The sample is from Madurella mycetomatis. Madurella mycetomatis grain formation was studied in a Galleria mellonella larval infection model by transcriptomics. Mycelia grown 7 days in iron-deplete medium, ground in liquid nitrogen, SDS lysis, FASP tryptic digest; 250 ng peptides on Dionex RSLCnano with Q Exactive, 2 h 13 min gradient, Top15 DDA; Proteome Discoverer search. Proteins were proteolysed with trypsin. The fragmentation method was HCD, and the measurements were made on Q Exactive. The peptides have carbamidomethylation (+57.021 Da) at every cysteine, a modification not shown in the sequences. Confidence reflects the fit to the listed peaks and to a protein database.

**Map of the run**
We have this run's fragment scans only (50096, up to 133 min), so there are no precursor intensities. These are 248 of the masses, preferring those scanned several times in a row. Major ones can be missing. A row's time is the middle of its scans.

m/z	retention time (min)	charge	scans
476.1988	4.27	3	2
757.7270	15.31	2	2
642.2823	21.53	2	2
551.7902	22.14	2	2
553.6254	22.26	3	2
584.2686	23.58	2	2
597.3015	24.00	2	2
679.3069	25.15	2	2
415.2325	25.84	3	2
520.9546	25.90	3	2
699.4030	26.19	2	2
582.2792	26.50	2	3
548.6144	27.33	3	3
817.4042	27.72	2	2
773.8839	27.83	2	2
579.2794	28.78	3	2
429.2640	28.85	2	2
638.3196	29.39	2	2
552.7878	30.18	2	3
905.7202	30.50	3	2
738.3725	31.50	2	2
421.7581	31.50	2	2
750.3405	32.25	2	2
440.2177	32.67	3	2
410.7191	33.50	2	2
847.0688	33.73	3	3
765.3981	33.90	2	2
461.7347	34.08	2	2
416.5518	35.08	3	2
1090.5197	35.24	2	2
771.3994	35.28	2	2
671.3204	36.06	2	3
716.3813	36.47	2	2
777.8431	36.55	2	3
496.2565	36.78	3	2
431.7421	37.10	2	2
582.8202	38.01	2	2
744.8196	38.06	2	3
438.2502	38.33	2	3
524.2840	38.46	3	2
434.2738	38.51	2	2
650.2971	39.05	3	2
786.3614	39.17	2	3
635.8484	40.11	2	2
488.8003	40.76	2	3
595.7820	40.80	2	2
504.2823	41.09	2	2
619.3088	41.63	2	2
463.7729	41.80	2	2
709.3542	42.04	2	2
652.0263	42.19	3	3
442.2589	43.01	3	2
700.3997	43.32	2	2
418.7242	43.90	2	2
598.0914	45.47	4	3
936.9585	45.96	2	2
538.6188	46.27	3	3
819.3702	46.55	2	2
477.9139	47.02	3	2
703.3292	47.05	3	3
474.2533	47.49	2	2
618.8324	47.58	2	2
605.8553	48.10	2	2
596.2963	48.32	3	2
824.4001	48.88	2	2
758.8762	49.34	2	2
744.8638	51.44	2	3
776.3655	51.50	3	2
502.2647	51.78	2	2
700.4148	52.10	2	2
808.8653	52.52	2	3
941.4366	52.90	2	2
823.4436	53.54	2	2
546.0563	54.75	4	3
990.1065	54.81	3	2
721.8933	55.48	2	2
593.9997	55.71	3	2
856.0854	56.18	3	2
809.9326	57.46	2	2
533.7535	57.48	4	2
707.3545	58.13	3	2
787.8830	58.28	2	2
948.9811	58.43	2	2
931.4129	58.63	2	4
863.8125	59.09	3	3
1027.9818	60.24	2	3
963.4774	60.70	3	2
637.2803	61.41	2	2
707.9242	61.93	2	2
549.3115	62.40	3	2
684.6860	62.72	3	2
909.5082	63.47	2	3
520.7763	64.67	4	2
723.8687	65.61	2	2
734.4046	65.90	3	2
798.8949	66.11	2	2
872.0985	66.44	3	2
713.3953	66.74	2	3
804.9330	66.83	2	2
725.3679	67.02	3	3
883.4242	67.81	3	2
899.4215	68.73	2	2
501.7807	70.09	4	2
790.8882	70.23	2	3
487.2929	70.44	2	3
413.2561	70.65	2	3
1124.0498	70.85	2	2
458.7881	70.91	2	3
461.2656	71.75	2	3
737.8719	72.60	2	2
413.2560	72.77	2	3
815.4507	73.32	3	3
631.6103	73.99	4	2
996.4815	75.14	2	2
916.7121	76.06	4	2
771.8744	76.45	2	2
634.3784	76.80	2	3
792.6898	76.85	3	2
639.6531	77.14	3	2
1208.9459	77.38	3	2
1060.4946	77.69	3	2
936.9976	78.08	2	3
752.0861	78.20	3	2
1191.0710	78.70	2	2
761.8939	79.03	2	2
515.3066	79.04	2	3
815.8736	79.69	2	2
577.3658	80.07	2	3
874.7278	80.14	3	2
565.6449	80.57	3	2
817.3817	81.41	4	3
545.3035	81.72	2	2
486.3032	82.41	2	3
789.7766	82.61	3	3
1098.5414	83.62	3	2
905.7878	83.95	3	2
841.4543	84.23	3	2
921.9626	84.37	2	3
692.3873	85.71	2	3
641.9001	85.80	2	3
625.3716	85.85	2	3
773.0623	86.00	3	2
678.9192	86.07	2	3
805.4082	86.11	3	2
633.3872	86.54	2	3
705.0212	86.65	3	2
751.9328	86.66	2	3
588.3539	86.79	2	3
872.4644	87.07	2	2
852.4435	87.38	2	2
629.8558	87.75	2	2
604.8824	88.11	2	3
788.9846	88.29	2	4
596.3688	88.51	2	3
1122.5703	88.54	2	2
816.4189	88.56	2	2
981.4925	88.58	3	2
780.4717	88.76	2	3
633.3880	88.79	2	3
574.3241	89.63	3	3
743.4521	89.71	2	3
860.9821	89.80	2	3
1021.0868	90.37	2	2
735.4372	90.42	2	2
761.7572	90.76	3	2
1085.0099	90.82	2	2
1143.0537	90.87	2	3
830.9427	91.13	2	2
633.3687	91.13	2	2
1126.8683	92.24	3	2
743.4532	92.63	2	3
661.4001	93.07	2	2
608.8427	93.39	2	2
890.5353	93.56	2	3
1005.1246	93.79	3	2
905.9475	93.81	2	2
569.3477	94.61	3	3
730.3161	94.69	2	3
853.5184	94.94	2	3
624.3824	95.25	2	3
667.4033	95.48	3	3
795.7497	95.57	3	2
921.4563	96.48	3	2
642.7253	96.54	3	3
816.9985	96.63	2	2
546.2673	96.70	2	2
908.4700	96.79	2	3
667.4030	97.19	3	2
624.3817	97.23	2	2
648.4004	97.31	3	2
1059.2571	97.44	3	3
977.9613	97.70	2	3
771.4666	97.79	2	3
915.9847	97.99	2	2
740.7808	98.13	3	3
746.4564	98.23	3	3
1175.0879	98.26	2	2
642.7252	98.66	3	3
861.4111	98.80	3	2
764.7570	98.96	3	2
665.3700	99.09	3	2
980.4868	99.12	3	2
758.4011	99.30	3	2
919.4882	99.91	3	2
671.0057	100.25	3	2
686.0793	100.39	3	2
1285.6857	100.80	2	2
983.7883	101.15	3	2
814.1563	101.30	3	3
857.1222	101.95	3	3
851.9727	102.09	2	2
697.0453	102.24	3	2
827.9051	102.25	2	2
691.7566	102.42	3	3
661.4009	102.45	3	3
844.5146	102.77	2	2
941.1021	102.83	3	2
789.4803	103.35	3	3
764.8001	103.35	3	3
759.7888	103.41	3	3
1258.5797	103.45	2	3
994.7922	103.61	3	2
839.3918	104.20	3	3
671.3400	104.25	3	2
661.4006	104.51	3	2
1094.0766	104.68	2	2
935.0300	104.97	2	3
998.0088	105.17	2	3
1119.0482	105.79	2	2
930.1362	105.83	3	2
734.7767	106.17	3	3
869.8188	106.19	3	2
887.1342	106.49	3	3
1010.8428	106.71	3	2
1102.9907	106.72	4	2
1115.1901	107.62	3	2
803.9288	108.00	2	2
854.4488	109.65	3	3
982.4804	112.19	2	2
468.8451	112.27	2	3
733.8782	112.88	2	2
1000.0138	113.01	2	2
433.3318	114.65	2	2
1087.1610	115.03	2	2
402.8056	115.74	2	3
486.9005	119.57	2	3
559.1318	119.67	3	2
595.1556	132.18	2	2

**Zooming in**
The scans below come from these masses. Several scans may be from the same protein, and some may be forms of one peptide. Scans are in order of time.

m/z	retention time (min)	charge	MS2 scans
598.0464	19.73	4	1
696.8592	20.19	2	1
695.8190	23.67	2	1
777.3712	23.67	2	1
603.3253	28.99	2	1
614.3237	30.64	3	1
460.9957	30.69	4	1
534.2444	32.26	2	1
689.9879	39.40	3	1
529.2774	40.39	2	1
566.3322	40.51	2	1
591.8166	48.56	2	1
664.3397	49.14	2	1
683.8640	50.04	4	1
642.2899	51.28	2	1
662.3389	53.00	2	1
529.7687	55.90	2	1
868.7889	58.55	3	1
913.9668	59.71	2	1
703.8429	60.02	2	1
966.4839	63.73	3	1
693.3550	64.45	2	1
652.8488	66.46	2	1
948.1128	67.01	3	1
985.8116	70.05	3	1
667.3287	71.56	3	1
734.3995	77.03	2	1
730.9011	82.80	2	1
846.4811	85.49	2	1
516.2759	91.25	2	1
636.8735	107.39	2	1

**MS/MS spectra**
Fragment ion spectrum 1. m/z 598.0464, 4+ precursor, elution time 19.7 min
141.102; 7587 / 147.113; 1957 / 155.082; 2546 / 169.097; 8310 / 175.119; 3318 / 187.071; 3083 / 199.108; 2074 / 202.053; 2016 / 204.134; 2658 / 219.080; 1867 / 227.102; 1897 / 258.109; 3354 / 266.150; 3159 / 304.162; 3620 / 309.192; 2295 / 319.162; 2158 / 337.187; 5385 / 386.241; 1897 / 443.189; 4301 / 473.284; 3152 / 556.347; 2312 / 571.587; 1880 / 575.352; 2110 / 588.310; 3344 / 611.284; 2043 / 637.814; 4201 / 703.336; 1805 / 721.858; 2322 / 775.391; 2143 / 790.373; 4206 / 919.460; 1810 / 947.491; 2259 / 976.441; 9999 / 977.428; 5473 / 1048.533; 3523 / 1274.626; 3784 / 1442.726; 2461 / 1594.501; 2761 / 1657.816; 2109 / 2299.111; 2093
Candidate peptides:
1. ADAANPAPAPAPAPETGAEDKKDGK | 99%
Protein: threonine--tRNA ligase (MMYC01_204001, A0A175W5S0)
Matched peaks: 147.113 (y1 +K), 204.134 (y2 +G), 319.162 (y3 +D), 575.352 (y5 +KK), 947.491 (y9), 1048.533 (y10 +T), 1274.626 (y12 +PE), 637.814 (y12²⁺), 1442.726 (y14 +PA), 721.858 (y14²⁺), 187.071 (b2 +AD), 258.109 (b3 +A), 443.189 (b5 +AN), 611.284 (b7 +PA), 266.150 (internal-PAP), 337.187 (internal-PAPA)
Apparently also in the isolation window: AM[+15.9949]GESDDALNR, charge 2, m/z 597.76; its peaks: 175.119 (y1), 219.080 (b2), 473.284 (y4), 588.310 (y5), 703.336 (y6), 790.373 (y7), 976.441 (y9)

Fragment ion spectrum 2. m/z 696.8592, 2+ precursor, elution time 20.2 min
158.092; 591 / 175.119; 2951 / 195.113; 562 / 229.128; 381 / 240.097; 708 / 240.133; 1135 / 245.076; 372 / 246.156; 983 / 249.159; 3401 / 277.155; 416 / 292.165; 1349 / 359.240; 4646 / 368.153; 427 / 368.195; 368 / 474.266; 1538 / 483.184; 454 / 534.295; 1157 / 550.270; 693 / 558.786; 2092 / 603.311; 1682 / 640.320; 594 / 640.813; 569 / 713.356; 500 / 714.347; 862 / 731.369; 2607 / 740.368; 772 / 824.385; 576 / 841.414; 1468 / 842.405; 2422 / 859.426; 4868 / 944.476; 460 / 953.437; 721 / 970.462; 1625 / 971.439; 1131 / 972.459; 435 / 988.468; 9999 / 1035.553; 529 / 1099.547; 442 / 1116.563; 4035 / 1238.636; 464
Candidate peptides:
1. LYKEQQEDLAR | 99%
Protein: threonine--tRNA ligase (MMYC01_204001, A0A175W5S0)
Matched peaks: 175.119 (y1 +R), 246.156 (y2 +A), 359.240 (y3 +L), 474.266 (y4 +D), 603.311 (y5 +E), 731.369 (y6 +Q), 859.426 (y7 +Q), 988.468 (y8 +E), 1116.563 (y9 +K), 558.786 (y9²⁺), 640.320 (y10²⁺ +Y), 277.155 (b2 +LY), 534.295 (b4 +KE), 158.092 (y1-NH3), 229.128 (y2-NH3), 713.356 (y6-H2O), 714.347 (y6-NH3), 841.414 (y7-H2O), 842.405 (y7-NH3), 970.462 (y8-H2O), 971.439 (y8-NH3), 1099.547 (y9-NH3), 550.270 (y9-NH3²⁺), 249.159 (a2), 245.076 (internal-ED), 292.165 (internal-YK)

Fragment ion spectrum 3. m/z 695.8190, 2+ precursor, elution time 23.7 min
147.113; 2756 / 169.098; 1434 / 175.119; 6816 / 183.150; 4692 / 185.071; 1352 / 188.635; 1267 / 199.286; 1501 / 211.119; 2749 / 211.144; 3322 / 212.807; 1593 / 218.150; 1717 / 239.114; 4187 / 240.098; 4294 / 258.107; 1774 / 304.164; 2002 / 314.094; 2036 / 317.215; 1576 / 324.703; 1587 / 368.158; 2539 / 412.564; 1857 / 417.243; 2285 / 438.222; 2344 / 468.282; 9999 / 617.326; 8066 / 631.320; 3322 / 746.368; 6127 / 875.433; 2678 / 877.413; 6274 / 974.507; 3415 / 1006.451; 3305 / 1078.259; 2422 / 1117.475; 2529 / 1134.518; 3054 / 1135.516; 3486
Candidate peptides:
1. QQQEMEAEIER | 99%
Protein: Tyrosine--tRNA ligase (MMYC01_209956, A0A175VPM9)
Matched peaks: 175.119 (y1 +R), 304.164 (y2 +E), 417.243 (y3 +I), 617.326 (y5 +AE), 746.368 (y6 +E), 877.413 (y7 +M), 1006.451 (y8 +E), 1134.518 (y9 +Q), 1117.475 (y9-NH3), 239.114 (b2-H2O), 240.098 (b2-NH3), 368.158 (b3-NH3), 258.107 (internal-QE), 1135.516 (y9+i)

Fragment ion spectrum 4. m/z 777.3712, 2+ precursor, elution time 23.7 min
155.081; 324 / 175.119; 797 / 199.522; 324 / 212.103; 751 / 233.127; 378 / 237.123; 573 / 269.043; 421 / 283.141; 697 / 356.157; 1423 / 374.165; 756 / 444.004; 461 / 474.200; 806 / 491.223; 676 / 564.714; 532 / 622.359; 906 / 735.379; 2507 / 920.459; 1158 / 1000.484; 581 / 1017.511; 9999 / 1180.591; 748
Candidate peptides:
1. SGQTYPGQPYTGAAR | 90%
Protein: Tyrosine--tRNA ligase (MMYC01_209956, A0A175VPM9)
Matched peaks: 175.119 (y1 +R), 735.379 (y7), 920.459 (y9 +GQ), 1017.511 (y10 +P), 374.165 (b4), 1000.484 (y10-NH3), 356.157 (b4-H2O), 155.081 (internal-PG), 283.141 (internal-PGQ)

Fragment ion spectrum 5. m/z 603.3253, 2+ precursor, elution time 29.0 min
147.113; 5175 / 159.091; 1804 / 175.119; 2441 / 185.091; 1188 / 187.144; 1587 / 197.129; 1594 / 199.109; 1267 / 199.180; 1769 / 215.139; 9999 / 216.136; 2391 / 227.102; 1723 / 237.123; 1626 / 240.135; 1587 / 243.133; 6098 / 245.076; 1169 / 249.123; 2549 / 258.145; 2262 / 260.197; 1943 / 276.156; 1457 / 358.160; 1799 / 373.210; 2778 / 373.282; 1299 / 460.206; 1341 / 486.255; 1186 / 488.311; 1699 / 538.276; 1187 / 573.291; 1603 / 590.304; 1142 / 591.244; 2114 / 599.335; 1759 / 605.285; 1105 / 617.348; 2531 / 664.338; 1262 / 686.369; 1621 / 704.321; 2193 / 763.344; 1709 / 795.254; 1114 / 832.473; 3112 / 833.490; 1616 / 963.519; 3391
Candidate peptides:
1. LEMSKEDLLK | 99%
Protein: threonine--tRNA ligase (MMYC01_204001, A0A175W5S0)
Matched peaks: 147.113 (y1 +K), 260.197 (y2 +L), 373.282 (y3 +L), 488.311 (y4 +D), 617.348 (y5 +E), 832.473 (y7 +SK), 963.519 (y8 +M), 243.133 (b2 +LE), 599.335 (y5-H2O), 538.276 (y9-NH3²⁺), 215.139 (a2), 216.136 (internal-SK), 240.135 (internal-KE-H2O), 245.076 (internal-ED), 258.145 (internal-KE), 358.160 (internal-EDL), 460.206 (internal-SKED), 486.255 (internal-KEDL)

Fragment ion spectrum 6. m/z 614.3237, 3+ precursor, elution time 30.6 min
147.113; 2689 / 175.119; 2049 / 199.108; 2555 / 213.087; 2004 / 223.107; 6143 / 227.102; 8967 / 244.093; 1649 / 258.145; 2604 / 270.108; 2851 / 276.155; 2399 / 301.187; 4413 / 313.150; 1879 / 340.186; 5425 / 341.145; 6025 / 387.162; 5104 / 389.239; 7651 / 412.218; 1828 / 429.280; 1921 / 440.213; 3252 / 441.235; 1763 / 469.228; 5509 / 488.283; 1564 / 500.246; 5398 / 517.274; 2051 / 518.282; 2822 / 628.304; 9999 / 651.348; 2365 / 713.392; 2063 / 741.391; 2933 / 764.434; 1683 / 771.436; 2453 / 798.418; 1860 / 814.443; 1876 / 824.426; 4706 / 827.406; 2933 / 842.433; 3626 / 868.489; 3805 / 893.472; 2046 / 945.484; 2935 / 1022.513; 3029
Candidate peptides:
1. RDDIQITMPDGAVKPGK | 99%
Protein: threonine--tRNA ligase (MMYC01_204001, A0A175W5S0)
Matched peaks: 147.113 (y1 +K), 301.187 (y3 +PG), 429.280 (y4 +K), 771.436 (y8), 868.489 (y9 +P), 387.162 (b3 +RDD), 500.246 (b4 +I), 628.304 (b5 +Q), 741.391 (b6 +I), 842.433 (b7 +T), 824.426 (b7-H2O), 713.392 (a6), 814.443 (a7), 244.093 (internal-DGA), 270.108 (internal-PDG), 341.145 (internal-PDGA), 440.213 (internal-PDGAV)

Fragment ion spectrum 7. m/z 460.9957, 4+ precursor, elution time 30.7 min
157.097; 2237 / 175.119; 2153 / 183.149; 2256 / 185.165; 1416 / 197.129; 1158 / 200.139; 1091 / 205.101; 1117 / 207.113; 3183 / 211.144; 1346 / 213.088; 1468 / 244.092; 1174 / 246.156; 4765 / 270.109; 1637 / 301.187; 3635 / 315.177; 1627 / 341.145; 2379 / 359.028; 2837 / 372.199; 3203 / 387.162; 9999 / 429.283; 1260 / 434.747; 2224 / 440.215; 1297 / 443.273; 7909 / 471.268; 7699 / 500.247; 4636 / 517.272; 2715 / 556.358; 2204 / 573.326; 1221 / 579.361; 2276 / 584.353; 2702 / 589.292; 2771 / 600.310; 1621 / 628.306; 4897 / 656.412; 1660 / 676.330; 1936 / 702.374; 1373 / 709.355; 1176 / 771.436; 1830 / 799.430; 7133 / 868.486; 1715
Same neutral mass as scan 6, at another charge and at about the same time. The peaks in common include scan 6's b3, b4, b5, y3, y4, y8 and y9.
Candidate peptides:
1. RDDIQITMPDGAVKPGK | 99%
Protein: threonine--tRNA ligase (MMYC01_204001, A0A175W5S0)
Matched peaks: 301.187 (y3 +PGK), 429.283 (y4 +K), 656.412 (y7 +GAV), 771.436 (y8 +D), 868.486 (y9 +P), 434.747 (y9²⁺), 387.162 (b3 +RDD), 500.247 (b4 +I), 628.306 (b5 +Q), 600.310 (a5), 244.092 (internal-DGA), 270.109 (internal-PDG), 341.145 (internal-PDGA), 440.215 (internal-PDGAV)

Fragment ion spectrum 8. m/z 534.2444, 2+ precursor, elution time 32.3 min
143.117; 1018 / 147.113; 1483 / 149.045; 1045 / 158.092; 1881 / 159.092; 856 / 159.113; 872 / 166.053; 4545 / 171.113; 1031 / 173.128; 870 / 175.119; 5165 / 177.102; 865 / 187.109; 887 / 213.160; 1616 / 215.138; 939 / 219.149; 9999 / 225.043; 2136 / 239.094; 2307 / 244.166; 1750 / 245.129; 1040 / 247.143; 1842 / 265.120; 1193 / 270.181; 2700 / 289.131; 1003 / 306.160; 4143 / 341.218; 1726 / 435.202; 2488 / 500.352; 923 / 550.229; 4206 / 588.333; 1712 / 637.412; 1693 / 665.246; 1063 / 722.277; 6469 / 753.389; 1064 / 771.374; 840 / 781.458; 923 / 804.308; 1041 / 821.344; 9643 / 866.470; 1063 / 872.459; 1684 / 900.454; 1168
Candidate peptides:
1. FVVGDDEMR | 99%
Protein: threonine--tRNA ligase (MMYC01_204001, A0A175W5S0)
Matched peaks: 175.119 (y1 +R), 306.160 (y2 +M), 435.202 (y3 +E), 550.229 (y4 +D), 722.277 (y6 +GD), 821.344 (y7 +V), 247.143 (b2 +FV), 158.092 (y1-NH3), 289.131 (y2-NH3), 219.149 (a2)

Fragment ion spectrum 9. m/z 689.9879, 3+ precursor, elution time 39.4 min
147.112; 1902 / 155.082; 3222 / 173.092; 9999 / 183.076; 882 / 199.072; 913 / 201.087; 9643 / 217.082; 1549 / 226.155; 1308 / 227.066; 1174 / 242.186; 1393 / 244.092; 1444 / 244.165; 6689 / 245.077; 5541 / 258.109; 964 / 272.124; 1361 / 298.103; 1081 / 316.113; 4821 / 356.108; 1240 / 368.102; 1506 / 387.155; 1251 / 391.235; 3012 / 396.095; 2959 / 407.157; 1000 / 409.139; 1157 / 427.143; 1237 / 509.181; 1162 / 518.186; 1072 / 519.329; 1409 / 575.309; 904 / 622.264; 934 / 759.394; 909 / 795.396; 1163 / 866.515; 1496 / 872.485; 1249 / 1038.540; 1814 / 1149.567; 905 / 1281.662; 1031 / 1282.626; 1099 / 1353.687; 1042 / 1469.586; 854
Candidate peptides:
1. AEAEDEAADQGDAYIKFPK | 90%
Protein: Tyrosine--tRNA ligase (MMYC01_209956, A0A175VPM9)
Matched peaks: 147.112 (y1 +K), 244.165 (y2 +P), 391.235 (y3 +F), 519.329 (y4 +K), 866.515 (y7 +AYI), 201.087 (b2 +AE), 272.124 (b3 +A), 226.155 (y2-H2O), 183.076 (b2-H2O), 173.092 (a2), 217.082 (internal-ED-CO), 227.066 (internal-ED-H2O), 242.186 (internal-IK), 244.092 (internal-DQ), 245.077 (internal-ED), 258.109 (internal-AAD), 298.103 (internal-AED-H2O), 316.113 (internal-AED), 407.157 (internal-GDAY)

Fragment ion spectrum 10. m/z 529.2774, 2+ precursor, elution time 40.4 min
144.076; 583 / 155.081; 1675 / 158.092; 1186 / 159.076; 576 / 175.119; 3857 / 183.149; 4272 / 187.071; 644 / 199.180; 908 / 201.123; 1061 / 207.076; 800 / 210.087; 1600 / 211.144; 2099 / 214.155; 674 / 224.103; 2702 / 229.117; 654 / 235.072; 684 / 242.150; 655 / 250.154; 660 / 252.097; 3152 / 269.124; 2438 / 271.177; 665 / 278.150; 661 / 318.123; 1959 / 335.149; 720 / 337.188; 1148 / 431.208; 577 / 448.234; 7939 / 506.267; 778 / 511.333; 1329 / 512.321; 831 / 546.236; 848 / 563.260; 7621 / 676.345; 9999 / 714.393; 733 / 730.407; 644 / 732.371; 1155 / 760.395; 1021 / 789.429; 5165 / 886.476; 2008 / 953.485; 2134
Candidate peptides:
1. NGPLIDLCR | 99%
Protein: threonine--tRNA ligase (MMYC01_204001, A0A175W5S0)
Matched peaks: 175.119 (y1 +R), 335.149 (y2 +C), 448.234 (y3 +L), 563.260 (y4 +D), 676.345 (y5 +I), 789.429 (y6 +L), 886.476 (y7 +P), 269.124 (b3 +NGP), 158.092 (y1-NH3), 318.123 (y2-NH3), 431.208 (y3-NH3), 546.236 (y4-NH3), 252.097 (b3-NH3), 144.076 (a2), 155.081 (internal-GP), 183.149 (internal-PL-CO), 201.123 (internal-ID-CO), 211.144 (internal-PL), 229.117 (internal-ID)

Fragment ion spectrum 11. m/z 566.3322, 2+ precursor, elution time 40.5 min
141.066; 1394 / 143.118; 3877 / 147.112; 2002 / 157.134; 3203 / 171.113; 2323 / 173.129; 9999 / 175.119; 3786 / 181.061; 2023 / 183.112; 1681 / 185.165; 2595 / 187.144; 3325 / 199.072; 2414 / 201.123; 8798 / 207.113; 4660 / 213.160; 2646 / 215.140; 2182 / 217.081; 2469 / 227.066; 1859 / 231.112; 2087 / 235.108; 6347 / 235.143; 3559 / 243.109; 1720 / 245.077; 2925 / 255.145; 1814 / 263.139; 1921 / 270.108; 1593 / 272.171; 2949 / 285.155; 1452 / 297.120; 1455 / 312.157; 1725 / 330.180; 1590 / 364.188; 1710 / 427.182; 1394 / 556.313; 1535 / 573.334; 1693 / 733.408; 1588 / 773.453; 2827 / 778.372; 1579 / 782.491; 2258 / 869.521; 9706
Candidate peptides:
1. VYSGGGIIIPR | 55%
Protein: Tyrosine--tRNA ligase (MMYC01_209956, A0A175VPM9), if the peptide is right
Matched peaks: 175.119 (y1 +R), 272.171 (y2 +P), 782.491 (y8), 869.521 (y9 +S), 263.139 (b2 +VY), 255.145 (y2-NH3), 235.143 (a2), 285.155 (internal-GGGI)

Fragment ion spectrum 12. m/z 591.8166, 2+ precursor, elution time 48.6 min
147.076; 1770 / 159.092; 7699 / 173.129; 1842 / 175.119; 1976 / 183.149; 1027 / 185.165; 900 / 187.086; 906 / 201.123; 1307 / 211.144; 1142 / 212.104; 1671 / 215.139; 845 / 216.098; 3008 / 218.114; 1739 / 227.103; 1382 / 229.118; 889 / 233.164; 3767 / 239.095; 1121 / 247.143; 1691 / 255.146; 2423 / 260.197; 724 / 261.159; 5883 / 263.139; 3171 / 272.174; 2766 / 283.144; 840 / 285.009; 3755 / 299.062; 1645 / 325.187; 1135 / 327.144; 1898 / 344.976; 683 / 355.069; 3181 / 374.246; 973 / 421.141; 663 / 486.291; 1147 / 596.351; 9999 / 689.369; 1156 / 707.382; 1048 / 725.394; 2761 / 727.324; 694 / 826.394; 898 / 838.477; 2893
Candidate peptides:
1. GTWLEPNIPR | 99%
Protein: Uncharacterized protein (MMYC01_202365, A0A175W883)
Matched peaks: 175.119 (y1 +R), 272.174 (y2 +P), 596.351 (y5 +PNI), 725.394 (y6 +E), 838.477 (y7 +L), 255.146 (y2-NH3), 707.382 (y6-H2O), 327.144 (b3-H2O), 325.187 (internal-PNI), 159.092 (imm W)

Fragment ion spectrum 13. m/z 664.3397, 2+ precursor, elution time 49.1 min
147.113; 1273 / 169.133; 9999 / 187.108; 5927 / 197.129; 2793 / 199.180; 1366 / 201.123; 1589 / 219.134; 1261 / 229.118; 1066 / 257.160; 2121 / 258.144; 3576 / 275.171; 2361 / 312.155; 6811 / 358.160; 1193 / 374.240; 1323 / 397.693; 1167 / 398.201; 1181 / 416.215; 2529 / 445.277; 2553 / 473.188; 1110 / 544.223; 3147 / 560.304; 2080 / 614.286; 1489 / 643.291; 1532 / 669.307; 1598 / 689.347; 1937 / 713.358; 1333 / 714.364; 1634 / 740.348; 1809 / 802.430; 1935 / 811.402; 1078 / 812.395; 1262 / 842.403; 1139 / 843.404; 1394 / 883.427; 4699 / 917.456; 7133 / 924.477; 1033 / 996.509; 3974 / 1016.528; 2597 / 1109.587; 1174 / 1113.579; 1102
Candidate peptides:
1. DVPVDLEDAVQK | 99%
Protein: threonine--tRNA ligase (MMYC01_204001, A0A175W5S0)
Matched peaks: 147.113 (y1 +K), 275.171 (y2 +Q), 374.240 (y3 +V), 445.277 (y4 +A), 560.304 (y5 +D), 689.347 (y6 +E), 802.430 (y7 +L), 917.456 (y8 +D), 1016.528 (y9 +V), 1113.579 (y10 +P), 312.155 (b3 +DVP), 257.160 (y2-H2O), 258.144 (y2-NH3), 187.108 (a2), 169.133 (internal-VP-CO), 197.129 (internal-VP), 201.123 (internal-DL-CO), 229.118 (internal-DL), 358.160 (internal-DLE), 473.188 (internal-DLED), 669.307 (internal-PVDLED)

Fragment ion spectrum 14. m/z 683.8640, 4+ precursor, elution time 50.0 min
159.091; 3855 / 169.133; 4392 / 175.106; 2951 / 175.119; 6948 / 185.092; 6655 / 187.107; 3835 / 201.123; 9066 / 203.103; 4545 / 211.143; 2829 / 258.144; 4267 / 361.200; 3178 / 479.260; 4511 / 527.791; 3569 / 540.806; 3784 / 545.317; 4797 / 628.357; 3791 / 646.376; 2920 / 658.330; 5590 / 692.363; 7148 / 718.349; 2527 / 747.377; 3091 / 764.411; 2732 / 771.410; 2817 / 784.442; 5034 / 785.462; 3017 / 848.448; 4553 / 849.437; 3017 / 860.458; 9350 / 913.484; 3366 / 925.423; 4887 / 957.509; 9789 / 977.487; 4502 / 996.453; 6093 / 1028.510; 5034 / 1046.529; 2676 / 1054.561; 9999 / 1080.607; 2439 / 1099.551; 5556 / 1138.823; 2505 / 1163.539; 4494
Candidate peptides:
1. KSKPVPVADTGPLEMQPPPAFIQER | 90%
Protein: threonine--tRNA ligase (MMYC01_204001, A0A175W5S0)
Matched peaks: 175.119 (y1 +R), 692.363 (y5), 860.458 (y7 +PA), 957.509 (y8 +P), 479.260 (y8²⁺), 1054.561 (y9 +P), 527.791 (y9²⁺), 1080.607 (b11), 540.806 (b11²⁺)

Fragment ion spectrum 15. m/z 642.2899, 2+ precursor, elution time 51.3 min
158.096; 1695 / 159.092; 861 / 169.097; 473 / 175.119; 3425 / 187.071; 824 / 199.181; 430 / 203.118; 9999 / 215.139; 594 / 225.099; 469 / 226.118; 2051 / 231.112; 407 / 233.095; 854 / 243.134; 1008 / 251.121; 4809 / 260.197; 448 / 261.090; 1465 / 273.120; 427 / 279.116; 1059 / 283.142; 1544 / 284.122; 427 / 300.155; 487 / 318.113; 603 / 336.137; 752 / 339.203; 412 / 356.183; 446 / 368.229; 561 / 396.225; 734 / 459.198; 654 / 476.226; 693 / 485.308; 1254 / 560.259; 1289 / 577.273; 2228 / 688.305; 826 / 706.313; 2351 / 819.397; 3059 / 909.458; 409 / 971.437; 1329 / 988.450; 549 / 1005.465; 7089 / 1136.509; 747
Candidate peptides:
1. FMGEIETWDR | 99%
Protein: threonine--tRNA ligase (MMYC01_204001, A0A175W5S0)
Matched peaks: 175.119 (y1 +R), 476.226 (y3 +WD), 577.273 (y4 +T), 706.313 (y5 +E), 819.397 (y6 +I), 1005.465 (y8 +GE), 1136.509 (y9 +M), 279.116 (b2 +FM), 336.137 (b3 +G), 273.120 (y2-NH3), 459.198 (y3-NH3), 688.305 (y5-H2O), 560.259 (b5-H2O), 251.121 (a2), 187.071 (internal-GE), 215.139 (internal-EI-CO), 243.134 (internal-EI), 300.155 (internal-GEI), 318.113 (internal-MGE), 159.092 (imm W)

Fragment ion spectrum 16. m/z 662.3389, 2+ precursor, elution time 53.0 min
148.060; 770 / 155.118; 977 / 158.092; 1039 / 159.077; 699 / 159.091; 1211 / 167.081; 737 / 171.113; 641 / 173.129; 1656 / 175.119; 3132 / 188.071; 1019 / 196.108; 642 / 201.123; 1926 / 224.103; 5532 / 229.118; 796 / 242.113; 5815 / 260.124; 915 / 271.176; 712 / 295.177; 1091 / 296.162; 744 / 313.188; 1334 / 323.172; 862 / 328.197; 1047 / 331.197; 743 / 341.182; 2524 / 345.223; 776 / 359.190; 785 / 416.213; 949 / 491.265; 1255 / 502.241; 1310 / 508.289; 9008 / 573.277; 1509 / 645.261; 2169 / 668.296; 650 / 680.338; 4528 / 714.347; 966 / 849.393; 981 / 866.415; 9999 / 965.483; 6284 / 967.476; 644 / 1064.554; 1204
Candidate peptides:
1. GTTVVWGDYGLR | 99%
Protein: Uncharacterized protein (MMYC01_202365, A0A175W883)
Matched peaks: 175.119 (y1 +R), 345.223 (y3 +GL), 508.289 (y4 +Y), 680.338 (y6 +GD), 866.415 (y7 +W), 965.483 (y8 +V), 1064.554 (y9 +V), 159.077 (b2 +GT), 260.124 (b3 +T), 359.190 (b4 +V), 158.092 (y1-NH3), 271.176 (y2-NH3), 328.197 (y3-NH3), 491.265 (y4-NH3), 849.393 (y7-NH3), 242.113 (b3-H2O), 341.182 (b4-H2O), 331.197 (a4), 171.113 (internal-GL), 173.129 (internal-TV-CO), 201.123 (internal-TV), 159.091 (imm W)

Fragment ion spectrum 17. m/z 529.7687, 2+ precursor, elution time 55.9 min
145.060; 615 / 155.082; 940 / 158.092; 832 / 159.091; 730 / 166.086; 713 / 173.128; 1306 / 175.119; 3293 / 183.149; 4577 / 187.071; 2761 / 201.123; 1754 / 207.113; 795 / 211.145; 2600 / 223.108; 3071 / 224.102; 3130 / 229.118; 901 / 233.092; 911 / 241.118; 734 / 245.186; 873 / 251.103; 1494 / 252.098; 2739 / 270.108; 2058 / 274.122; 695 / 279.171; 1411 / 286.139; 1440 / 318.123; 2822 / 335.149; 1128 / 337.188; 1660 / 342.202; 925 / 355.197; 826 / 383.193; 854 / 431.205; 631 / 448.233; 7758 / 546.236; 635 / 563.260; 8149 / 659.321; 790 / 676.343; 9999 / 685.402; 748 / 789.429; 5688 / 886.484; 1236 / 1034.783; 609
Compared with scan 10, this peptide measures about 0.98 Da heavier. Shared peaks include scan 10's y1, y2, y3, y4, y5, y6 and y7. Shifted by that mass: scan 10's b3 to 270.108.
Candidate peptides:
1. N[+0.9840]GPLIDLCR | 98%
Protein: threonine--tRNA ligase (MMYC01_204001, A0A175W5S0)
Matched peaks: 175.119 (y1 +R), 335.149 (y2 +C), 448.233 (y3 +L), 563.260 (y4 +D), 676.343 (y5 +I), 789.429 (y6 +L), 886.484 (y7 +P), 270.108 (b3 +N[+0.9840]GP), 383.193 (b4 +L), 158.092 (y1-NH3), 318.123 (y2-NH3), 431.205 (y3-NH3), 546.236 (y4-NH3), 659.321 (y5-NH3), 252.098 (b3-H2O), 145.060 (a2), 355.197 (a4), 155.082 (internal-GP), 183.149 (internal-PL-CO), 201.123 (internal-ID-CO), 211.145 (internal-PL), 229.118 (internal-ID), 274.122 (internal-LC), 342.202 (internal-LID)

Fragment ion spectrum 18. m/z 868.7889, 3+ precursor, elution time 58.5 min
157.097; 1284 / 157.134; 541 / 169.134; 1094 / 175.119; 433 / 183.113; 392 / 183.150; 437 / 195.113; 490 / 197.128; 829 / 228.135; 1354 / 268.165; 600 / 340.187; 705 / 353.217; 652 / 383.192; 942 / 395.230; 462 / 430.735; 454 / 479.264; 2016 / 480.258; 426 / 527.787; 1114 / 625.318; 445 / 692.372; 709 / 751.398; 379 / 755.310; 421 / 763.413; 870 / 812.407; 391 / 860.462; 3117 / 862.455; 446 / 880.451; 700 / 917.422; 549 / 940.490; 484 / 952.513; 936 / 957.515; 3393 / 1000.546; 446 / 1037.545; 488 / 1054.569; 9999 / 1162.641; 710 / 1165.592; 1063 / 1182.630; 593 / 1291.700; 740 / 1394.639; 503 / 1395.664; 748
Compared with scan 14, the neutral mass is about 128.08 Da lighter. The peaks in common include that scan's y1, y5, y7, y8, y8²⁺, y9 and y9²⁺. Shifted by that mass: scan 14's b11 to 952.513 (b10 here).
Candidate peptides:
1. SKPVPVADTGPLEMQPPPAFIQER | 90%
Protein: threonine--tRNA ligase (MMYC01_204001, A0A175W5S0)
Matched peaks: 175.119 (y1 +R), 692.372 (y5), 763.413 (y6 +A), 860.462 (y7 +P), 430.735 (y7²⁺), 957.515 (y8 +P), 479.264 (y8²⁺), 1054.569 (y9 +P), 527.787 (y9²⁺), 1182.630 (y10 +Q), 157.097 (b3²⁺ +SKP), 952.513 (b10), 1162.641 (b12 +PL), 1291.700 (b13 +E), 940.490 (y8-NH3), 1037.545 (y9-NH3), 1165.592 (y10-NH3), 395.230 (b4-NH3), 169.134 (internal-PV-CO), 195.113 (internal-PP), 197.128 (internal-PV), 268.165 (internal-PVA), 340.187 (internal-PLE), 383.192 (internal-PVAD)

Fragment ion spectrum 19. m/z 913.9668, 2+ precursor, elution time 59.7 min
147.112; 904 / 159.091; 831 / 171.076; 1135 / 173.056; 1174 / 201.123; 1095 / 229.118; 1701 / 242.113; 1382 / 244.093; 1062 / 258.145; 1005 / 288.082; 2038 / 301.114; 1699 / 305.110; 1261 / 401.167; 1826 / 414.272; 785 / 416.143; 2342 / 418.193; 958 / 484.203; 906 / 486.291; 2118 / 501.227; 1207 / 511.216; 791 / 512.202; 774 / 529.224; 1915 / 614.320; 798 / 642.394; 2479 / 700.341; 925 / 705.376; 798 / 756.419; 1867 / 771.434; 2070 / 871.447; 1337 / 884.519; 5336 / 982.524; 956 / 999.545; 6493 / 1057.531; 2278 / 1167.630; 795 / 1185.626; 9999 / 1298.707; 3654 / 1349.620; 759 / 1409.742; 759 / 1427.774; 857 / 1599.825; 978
Candidate peptides:
1. IDGDQLWDLERPLEK | 99%
Protein: threonine--tRNA ligase (MMYC01_204001, A0A175W5S0)
Matched peaks: 147.112 (y1 +K), 486.291 (y4 +PLE), 642.394 (y5 +R), 771.434 (y6 +E), 884.519 (y7 +L), 999.545 (y8 +D), 1185.626 (y9 +W), 1298.707 (y10 +L), 229.118 (b2 +ID), 401.167 (b4 +GD), 529.224 (b5 +Q), 982.524 (y8-NH3), 1409.742 (y11-NH3), 705.376 (y11-NH3²⁺), 511.216 (b5-H2O), 512.202 (b5-NH3), 201.123 (a2), 258.145 (a3), 501.227 (a5), 173.056 (internal-DG), 244.093 (internal-DQ), 288.082 (internal-DGD), 301.114 (internal-GDQ), 416.143 (internal-DGDQ), 159.091 (imm W)

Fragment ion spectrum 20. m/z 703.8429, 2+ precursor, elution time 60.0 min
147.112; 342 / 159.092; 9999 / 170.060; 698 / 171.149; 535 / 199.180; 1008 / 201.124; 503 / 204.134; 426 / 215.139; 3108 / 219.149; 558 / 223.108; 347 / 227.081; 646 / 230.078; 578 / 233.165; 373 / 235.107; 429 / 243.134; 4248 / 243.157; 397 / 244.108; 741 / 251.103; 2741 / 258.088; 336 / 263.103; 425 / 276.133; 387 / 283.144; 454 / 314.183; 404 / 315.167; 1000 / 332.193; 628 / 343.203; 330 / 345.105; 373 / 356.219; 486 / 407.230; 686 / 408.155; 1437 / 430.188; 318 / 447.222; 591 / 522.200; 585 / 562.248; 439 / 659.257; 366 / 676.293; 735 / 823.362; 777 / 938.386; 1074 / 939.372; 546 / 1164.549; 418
Candidate peptides:
1. LELLDFNDDQGK | 99%
Protein: threonine--tRNA ligase (MMYC01_204001, A0A175W5S0)
Matched peaks: 147.112 (y1 +K), 204.134 (y2 +G), 332.193 (y3 +Q), 447.222 (y4 +D), 562.248 (y5 +D), 676.293 (y6 +N), 823.362 (y7 +F), 938.386 (y8 +D), 1164.549 (y10 +LL), 243.134 (b2 +LE), 356.219 (b3 +L), 314.183 (y3-H2O), 315.167 (y3-NH3), 430.188 (y4-NH3), 659.257 (y6-NH3), 215.139 (a2), 345.105 (internal-NDD)

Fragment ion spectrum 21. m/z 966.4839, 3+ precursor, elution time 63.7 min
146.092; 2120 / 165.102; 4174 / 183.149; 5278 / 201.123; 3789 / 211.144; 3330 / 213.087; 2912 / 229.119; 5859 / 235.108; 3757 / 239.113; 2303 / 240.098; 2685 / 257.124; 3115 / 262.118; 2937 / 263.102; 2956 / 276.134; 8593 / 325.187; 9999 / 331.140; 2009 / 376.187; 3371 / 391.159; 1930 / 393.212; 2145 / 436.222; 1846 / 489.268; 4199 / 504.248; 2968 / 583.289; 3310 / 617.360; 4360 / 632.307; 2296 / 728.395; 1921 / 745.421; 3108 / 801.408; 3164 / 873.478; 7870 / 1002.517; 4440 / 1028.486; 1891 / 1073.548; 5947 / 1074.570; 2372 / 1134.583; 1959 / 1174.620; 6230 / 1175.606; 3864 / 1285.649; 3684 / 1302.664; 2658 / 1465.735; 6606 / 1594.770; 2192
Candidate peptides:
1. LDFQQPINFSLEYQTAEGAQKDQVK | 99%
Protein: threonine--tRNA ligase (MMYC01_204001, A0A175W5S0)
Matched peaks: 489.268 (y4), 617.360 (y5 +K), 745.421 (y6 +Q), 873.478 (y8 +GA), 1002.517 (y9 +E), 1073.548 (y10 +A), 1174.620 (y11 +T), 1302.664 (y12 +Q), 1465.735 (y13 +Y), 1594.770 (y14 +E), 1028.486 (y18²⁺), 229.119 (b2 +LD), 376.187 (b3 +F), 504.248 (b4 +Q), 632.307 (b5 +Q), 728.395 (y6-NH3), 1285.649 (b11-H2O), 201.123 (a2), 183.149 (internal-PI-CO), 211.144 (internal-PI), 235.108 (internal-FS), 257.124 (internal-QQ), 262.118 (internal-NF), 263.102 (internal-DF), 276.134 (internal-FQ), 325.187 (internal-PIN), 391.159 (internal-DFQ)

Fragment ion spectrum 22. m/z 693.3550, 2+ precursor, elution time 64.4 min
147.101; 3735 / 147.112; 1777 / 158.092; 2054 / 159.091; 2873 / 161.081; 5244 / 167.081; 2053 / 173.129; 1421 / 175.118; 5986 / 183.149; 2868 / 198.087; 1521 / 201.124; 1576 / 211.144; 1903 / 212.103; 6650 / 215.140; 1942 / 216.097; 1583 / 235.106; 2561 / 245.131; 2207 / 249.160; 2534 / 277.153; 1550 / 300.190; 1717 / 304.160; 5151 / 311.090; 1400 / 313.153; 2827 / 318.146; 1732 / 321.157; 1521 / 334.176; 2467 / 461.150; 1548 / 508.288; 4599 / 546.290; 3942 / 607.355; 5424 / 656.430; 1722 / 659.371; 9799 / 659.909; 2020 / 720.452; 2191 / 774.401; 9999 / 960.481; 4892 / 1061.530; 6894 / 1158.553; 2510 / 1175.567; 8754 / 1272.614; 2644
Candidate peptides:
1. IPNTWDLLEER | 99%
Protein: Tyrosine--tRNA ligase (MMYC01_209956, A0A175VPM9)
Matched peaks: 175.118 (y1 +R), 304.160 (y2 +E), 546.290 (y4 +LE), 659.371 (y5 +L), 774.401 (y6 +D), 960.481 (y7 +W), 1061.530 (y8 +T), 1175.567 (y9 +N), 1272.614 (y10 +P), 211.144 (b2 +IP), 158.092 (y1-NH3), 1158.553 (y9-NH3), 183.149 (a2), 198.087 (internal-NT-H2O), 212.103 (internal-PN), 216.097 (internal-NT), 313.153 (internal-PNT), 159.091 (imm W)

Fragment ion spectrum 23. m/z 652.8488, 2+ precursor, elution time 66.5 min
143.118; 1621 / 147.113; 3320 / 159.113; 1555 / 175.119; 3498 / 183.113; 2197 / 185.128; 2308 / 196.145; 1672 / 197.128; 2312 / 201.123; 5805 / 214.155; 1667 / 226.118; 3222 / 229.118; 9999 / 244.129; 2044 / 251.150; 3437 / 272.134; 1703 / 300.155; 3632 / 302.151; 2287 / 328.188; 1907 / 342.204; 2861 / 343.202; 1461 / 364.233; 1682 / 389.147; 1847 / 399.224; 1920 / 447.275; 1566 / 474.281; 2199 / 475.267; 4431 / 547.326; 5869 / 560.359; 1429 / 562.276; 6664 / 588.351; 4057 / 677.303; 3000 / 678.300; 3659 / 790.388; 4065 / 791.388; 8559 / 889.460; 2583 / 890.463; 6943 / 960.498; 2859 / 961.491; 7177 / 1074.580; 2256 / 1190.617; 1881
Candidate peptides:
1. IDIAVLDCLNR via the M+3 peak | 90%
Protein: threonine--tRNA ligase (MMYC01_204001, A0A175W5S0)
Matched peaks: 175.119 (y1 +R), 562.276 (y4 +CLN), 677.303 (y5 +D), 790.388 (y6 +L), 889.460 (y7 +V), 960.498 (y8 +A), 229.118 (b2 +ID), 342.204 (b3 +I), 272.134 (y2-NH3), 201.123 (a2), 300.155 (internal-DIA), 328.188 (internal-VLD), 389.147 (internal-LDC), 399.224 (internal-DIAV), 791.388 (y6+i), 890.463 (y7+i)

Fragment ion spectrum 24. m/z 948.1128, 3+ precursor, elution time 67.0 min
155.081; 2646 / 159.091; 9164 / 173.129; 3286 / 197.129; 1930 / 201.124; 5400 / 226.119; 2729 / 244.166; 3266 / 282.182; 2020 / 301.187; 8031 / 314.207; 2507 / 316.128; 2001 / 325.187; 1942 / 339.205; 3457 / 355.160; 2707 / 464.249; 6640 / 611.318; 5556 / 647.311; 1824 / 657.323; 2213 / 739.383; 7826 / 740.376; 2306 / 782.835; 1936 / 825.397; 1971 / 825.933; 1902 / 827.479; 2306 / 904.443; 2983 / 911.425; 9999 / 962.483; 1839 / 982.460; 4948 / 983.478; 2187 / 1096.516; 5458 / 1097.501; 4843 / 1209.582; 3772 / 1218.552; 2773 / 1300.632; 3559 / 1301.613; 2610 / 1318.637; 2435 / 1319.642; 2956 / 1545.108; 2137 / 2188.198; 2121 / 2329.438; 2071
Candidate peptides:
1. KEALDEFAAGGGATWELNAGDGAFYGPK | 90%
Protein: threonine--tRNA ligase (MMYC01_204001, A0A175W5S0)
Matched peaks: 244.166 (y2 +PK), 301.187 (y3 +G), 464.249 (y4 +Y), 611.318 (y5 +F), 739.383 (y7 +GA), 911.425 (y9 +GD), 982.460 (y10 +A), 1096.516 (y11 +N), 1209.582 (y12 +L), 904.443 (b8), 1318.637 (b14), 1300.632 (b14-H2O), 1301.613 (b14-NH3), 155.081 (internal-GP), 316.128 (internal-WE), 159.091 (imm W), 1319.642 (b14+i)

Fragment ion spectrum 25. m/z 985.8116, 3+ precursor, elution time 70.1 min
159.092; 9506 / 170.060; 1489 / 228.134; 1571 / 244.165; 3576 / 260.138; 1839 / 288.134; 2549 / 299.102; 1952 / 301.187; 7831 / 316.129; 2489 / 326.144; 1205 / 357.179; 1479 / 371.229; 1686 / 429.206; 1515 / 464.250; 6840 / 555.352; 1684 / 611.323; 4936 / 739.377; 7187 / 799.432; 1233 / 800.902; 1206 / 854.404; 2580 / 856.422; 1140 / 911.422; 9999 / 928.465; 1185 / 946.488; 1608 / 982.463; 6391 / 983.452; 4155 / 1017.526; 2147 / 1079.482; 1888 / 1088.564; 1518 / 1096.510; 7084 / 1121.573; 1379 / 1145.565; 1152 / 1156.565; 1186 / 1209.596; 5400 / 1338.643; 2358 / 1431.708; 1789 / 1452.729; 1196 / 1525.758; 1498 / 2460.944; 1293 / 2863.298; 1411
Against scan 24, the neutral mass is about 113.10 Da heavier. The peaks in common include scan 24's y3, y4, y5, y7, y9, y10, y11 and y12. Moved by the same mass: that scan's b8 to 1017.526 (b9 here), b14 to 1431.708 (b15 here).
Candidate peptides:
1. LKEALDEFAAGGGATWELNAGDGAFYGPK | 99%
Protein: threonine--tRNA ligase (MMYC01_204001, A0A175W5S0)
Matched peaks: 244.165 (y2 +PK), 301.187 (y3 +G), 464.250 (y4 +Y), 611.323 (y5 +F), 739.377 (y7 +GA), 854.404 (y8 +D), 911.422 (y9 +G), 982.463 (y10 +A), 1096.510 (y11 +N), 1209.596 (y12 +L), 1338.643 (y13 +E), 371.229 (b3 +LKE), 555.352 (b5 +AL), 946.488 (b8 +DEF), 1017.526 (b9 +A), 1088.564 (b10 +A), 1431.708 (b15), 1079.482 (y11-NH3), 228.134 (internal-LN), 260.138 (internal-TW-CO), 288.134 (internal-TW), 316.129 (internal-WE), 357.179 (internal-ELN), 159.092 (imm W)

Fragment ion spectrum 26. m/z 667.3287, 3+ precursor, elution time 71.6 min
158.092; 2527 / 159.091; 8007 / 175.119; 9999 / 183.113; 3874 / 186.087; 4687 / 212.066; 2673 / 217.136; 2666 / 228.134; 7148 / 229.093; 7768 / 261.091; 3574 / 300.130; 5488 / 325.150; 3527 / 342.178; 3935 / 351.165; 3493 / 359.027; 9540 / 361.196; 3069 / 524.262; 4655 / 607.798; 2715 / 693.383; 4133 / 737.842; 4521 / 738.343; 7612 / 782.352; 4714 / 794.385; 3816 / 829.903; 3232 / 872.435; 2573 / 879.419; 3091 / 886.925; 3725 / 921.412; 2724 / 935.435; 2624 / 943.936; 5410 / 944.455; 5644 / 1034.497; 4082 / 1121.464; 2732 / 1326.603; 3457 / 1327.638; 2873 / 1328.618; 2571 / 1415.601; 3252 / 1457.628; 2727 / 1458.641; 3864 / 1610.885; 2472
Candidate peptides:
1. INNAIMEYIREEYWR | 99%
Protein: threonine--tRNA ligase (MMYC01_204001, A0A175W5S0)
Matched peaks: 175.119 (y1 +R), 361.196 (y2 +W), 524.262 (y3 +Y), 782.352 (y5 +EE), 607.798 (y8²⁺ +YIR), 737.842 (y10²⁺ +ME), 794.385 (y11²⁺ +I), 829.903 (y12²⁺ +A), 886.925 (y13²⁺ +N), 228.134 (b2 +IN), 342.178 (b3 +N), 158.092 (y1-NH3), 1034.497 (y7-NH3), 1326.603 (y9-NH3), 935.435 (y14-NH3²⁺), 325.150 (b3-NH3), 186.087 (internal-NA), 229.093 (internal-NN), 261.091 (internal-ME), 300.130 (internal-NNA), 159.091 (imm W), 738.343 (y10²⁺+i)

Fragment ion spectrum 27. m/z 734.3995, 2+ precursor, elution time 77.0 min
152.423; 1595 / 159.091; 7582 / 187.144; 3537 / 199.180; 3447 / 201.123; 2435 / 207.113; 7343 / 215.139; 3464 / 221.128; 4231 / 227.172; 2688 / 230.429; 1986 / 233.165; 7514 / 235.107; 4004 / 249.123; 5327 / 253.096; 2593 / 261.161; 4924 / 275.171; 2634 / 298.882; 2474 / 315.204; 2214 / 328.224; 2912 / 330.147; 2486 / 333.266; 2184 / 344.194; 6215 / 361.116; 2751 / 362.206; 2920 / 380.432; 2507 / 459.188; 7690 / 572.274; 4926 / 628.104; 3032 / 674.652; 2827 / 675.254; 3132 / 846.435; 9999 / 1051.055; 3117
Candidate peptides:
1. LFTFLPMTEIQK | 70%
Protein: Tyrosine--tRNA ligase (MMYC01_209956, A0A175VPM9), if the peptide is right
Matched peaks: 275.171 (y2 +QK), 846.435 (y7), 261.161 (b2 +LF), 362.206 (b3 +T), 344.194 (b3-H2O), 233.165 (a2), 330.147 (internal-PMT), 459.188 (internal-PMTE), 572.274 (internal-PMTEI)

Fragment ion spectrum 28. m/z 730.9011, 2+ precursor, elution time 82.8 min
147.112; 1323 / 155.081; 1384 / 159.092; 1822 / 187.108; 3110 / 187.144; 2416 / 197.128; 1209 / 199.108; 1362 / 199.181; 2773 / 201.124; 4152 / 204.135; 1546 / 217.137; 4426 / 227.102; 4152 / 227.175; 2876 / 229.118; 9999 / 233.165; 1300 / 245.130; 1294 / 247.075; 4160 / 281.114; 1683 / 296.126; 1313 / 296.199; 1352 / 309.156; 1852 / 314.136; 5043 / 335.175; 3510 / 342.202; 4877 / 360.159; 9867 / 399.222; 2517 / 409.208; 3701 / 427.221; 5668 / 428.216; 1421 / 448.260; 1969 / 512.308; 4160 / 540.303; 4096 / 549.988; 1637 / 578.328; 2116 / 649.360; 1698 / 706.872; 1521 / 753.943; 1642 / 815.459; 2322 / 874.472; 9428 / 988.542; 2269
Candidate peptides:
1. IDMILPESLIMGK via the M+1 peak | 99%
Protein: Tyrosine--tRNA ligase (MMYC01_209956, A0A175VPM9)
Matched peaks: 147.112 (y1 +K), 204.135 (y2 +G), 335.175 (y3 +M), 448.260 (y4 +I), 874.472 (y8), 229.118 (b2 +ID), 360.159 (b3 +M), 187.108 (y2-NH3), 201.124 (a2), 296.126 (internal-PES-H2O), 314.136 (internal-PES), 427.221 (internal-LPES), 540.303 (internal-PESLI)

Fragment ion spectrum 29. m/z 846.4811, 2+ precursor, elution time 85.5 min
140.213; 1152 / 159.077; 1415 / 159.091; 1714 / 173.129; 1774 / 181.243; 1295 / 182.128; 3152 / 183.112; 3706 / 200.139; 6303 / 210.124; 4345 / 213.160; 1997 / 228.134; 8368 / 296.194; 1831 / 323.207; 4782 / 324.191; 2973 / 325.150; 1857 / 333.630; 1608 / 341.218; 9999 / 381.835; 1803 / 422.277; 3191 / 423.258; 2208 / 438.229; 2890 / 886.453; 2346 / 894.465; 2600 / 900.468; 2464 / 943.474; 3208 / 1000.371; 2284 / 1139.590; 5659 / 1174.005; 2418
Candidate peptides:
1. QVIVIPVGMGFLGYAK | 90%
Protein: threonine--tRNA ligase (MMYC01_204001, A0A175W5S0)
Matched peaks: 438.229 (y4), 886.453 (y8), 943.474 (y9 +G), 1139.590 (y11 +PV), 228.134 (b2 +QV), 341.218 (b3 +I), 210.124 (b2-H2O), 323.207 (b3-H2O), 324.191 (b3-NH3), 422.277 (b4-H2O), 423.258 (b4-NH3), 200.139 (a2), 213.160 (internal-VI)

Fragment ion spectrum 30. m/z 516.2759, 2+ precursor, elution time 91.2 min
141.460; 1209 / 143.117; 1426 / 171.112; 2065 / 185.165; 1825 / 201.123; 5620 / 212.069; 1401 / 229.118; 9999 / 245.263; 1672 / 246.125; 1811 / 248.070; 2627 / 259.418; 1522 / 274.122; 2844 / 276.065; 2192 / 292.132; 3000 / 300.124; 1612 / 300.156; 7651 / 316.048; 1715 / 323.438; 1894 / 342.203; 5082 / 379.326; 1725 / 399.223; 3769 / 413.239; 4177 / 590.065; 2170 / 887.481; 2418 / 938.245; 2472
Candidate peptides:
1. IDIAVLDCL | 98%
Protein: threonine--tRNA ligase (MMYC01_204001, A0A175W5S0)
Matched peaks: 292.132 (y2 +CL), 229.118 (b2 +ID), 342.203 (b3 +I), 413.239 (b4 +A), 274.122 (y2-H2O), 201.123 (a2), 300.156 (internal-DIA), 399.223 (internal-DIAV)

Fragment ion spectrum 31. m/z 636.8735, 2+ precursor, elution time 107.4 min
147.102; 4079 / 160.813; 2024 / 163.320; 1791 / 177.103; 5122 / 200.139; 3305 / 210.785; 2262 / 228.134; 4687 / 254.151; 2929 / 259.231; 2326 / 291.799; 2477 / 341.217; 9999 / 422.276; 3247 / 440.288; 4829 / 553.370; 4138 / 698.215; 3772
Candidate peptides:
1. QVIVIPVGMGFL | 85%
Protein: threonine--tRNA ligase (MMYC01_204001, A0A175W5S0)
Matched peaks: 228.134 (b2 +QV), 341.217 (b3 +I), 440.288 (b4 +V), 553.370 (b5 +I), 422.276 (b4-H2O), 200.139 (a2), 254.151 (internal-PVG)

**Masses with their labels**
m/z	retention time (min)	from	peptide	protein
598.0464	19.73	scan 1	ADAANPAPAPAPAPETGAEDKKDGK	threonine--tRNA ligase (A0A175W5S0)
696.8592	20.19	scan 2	LYKEQQEDLAR	threonine--tRNA ligase (A0A175W5S0)
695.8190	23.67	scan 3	QQQEMEAEIER	Tyrosine--tRNA ligase (A0A175VPM9)
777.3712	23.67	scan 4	SGQTYPGQPYTGAAR	Tyrosine--tRNA ligase (A0A175VPM9)
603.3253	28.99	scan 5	LEMSKEDLLK	threonine--tRNA ligase (A0A175W5S0)
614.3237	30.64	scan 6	RDDIQITMPDGAVKPGK	threonine--tRNA ligase (A0A175W5S0)
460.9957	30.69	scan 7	RDDIQITMPDGAVKPGK	threonine--tRNA ligase (A0A175W5S0)
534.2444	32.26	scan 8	FVVGDDEMR	threonine--tRNA ligase (A0A175W5S0)
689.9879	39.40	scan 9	AEAEDEAADQGDAYIKFPK	Tyrosine--tRNA ligase (A0A175VPM9)
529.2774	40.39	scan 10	NGPLIDLCR	threonine--tRNA ligase (A0A175W5S0)
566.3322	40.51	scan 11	VYSGGGIIIPR (uncertain)	Tyrosine--tRNA ligase (A0A175VPM9), if the peptide is right
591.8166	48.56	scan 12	GTWLEPNIPR	Uncharacterized protein (A0A175W883)
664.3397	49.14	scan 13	DVPVDLEDAVQK	threonine--tRNA ligase (A0A175W5S0)
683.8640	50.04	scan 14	KSKPVPVADTGPLEMQPPPAFIQER	threonine--tRNA ligase (A0A175W5S0)
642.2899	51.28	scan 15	FMGEIETWDR	threonine--tRNA ligase (A0A175W5S0)
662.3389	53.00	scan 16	GTTVVWGDYGLR	Uncharacterized protein (A0A175W883)
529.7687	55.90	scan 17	N[+0.9840]GPLIDLCR	threonine--tRNA ligase (A0A175W5S0)
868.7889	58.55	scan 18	SKPVPVADTGPLEMQPPPAFIQER	threonine--tRNA ligase (A0A175W5S0)
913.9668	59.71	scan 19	IDGDQLWDLERPLEK	threonine--tRNA ligase (A0A175W5S0)
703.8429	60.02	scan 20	LELLDFNDDQGK	threonine--tRNA ligase (A0A175W5S0)
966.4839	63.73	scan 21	LDFQQPINFSLEYQTAEGAQKDQVK	threonine--tRNA ligase (A0A175W5S0)
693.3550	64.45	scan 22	IPNTWDLLEER	Tyrosine--tRNA ligase (A0A175VPM9)
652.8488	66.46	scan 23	IDIAVLDCLNR via the M+3 peak	threonine--tRNA ligase (A0A175W5S0)
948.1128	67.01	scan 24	KEALDEFAAGGGATWELNAGDGAFYGPK	threonine--tRNA ligase (A0A175W5S0)
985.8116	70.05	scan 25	LKEALDEFAAGGGATWELNAGDGAFYGPK	threonine--tRNA ligase (A0A175W5S0)
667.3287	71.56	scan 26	INNAIMEYIREEYWR	threonine--tRNA ligase (A0A175W5S0)
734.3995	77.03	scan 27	LFTFLPMTEIQK (uncertain)	Tyrosine--tRNA ligase (A0A175VPM9), if the peptide is right
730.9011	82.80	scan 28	IDMILPESLIMGK via the M+1 peak	Tyrosine--tRNA ligase (A0A175VPM9)
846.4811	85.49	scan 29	QVIVIPVGMGFLGYAK	threonine--tRNA ligase (A0A175W5S0)
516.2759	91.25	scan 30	IDIAVLDCL	threonine--tRNA ligase (A0A175W5S0)
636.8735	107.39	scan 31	QVIVIPVGMGFL	threonine--tRNA ligase (A0A175W5S0)

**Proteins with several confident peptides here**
- Scans 1, 2, 5, 6, 7, 8, 10, 13, 14, 15, 17, 18, 19, 20, 21, 23, 24, 25, 26, 29, 30 and 31: 20 peptides of threonine--tRNA ligase (MMYC01_204001, A0A175W5S0). These scans cover residues 7-31, 38-48, 51-67, 93-107, 111-122, 192-201, 228-236, 326-340, 479-488, 493-532, 541-590, 643-658, 696-704 and 722-733 of its 758 residues.
- Scans 3, 4, 9, 22 and 28: 5 peptides of Tyrosine--tRNA ligase (MMYC01_209956, A0A175VPM9). These scans cover residues 62-72, 447-459, 554-568, 594-612 and 617-627 of its 641 residues. Scans 11 and 27 may belong here too.
- Scans 12 and 16: 2 peptides of Uncharacterized protein (MMYC01_202365, A0A175W883). These scans cover residues 60-69 and 88-99 of its 247 residues.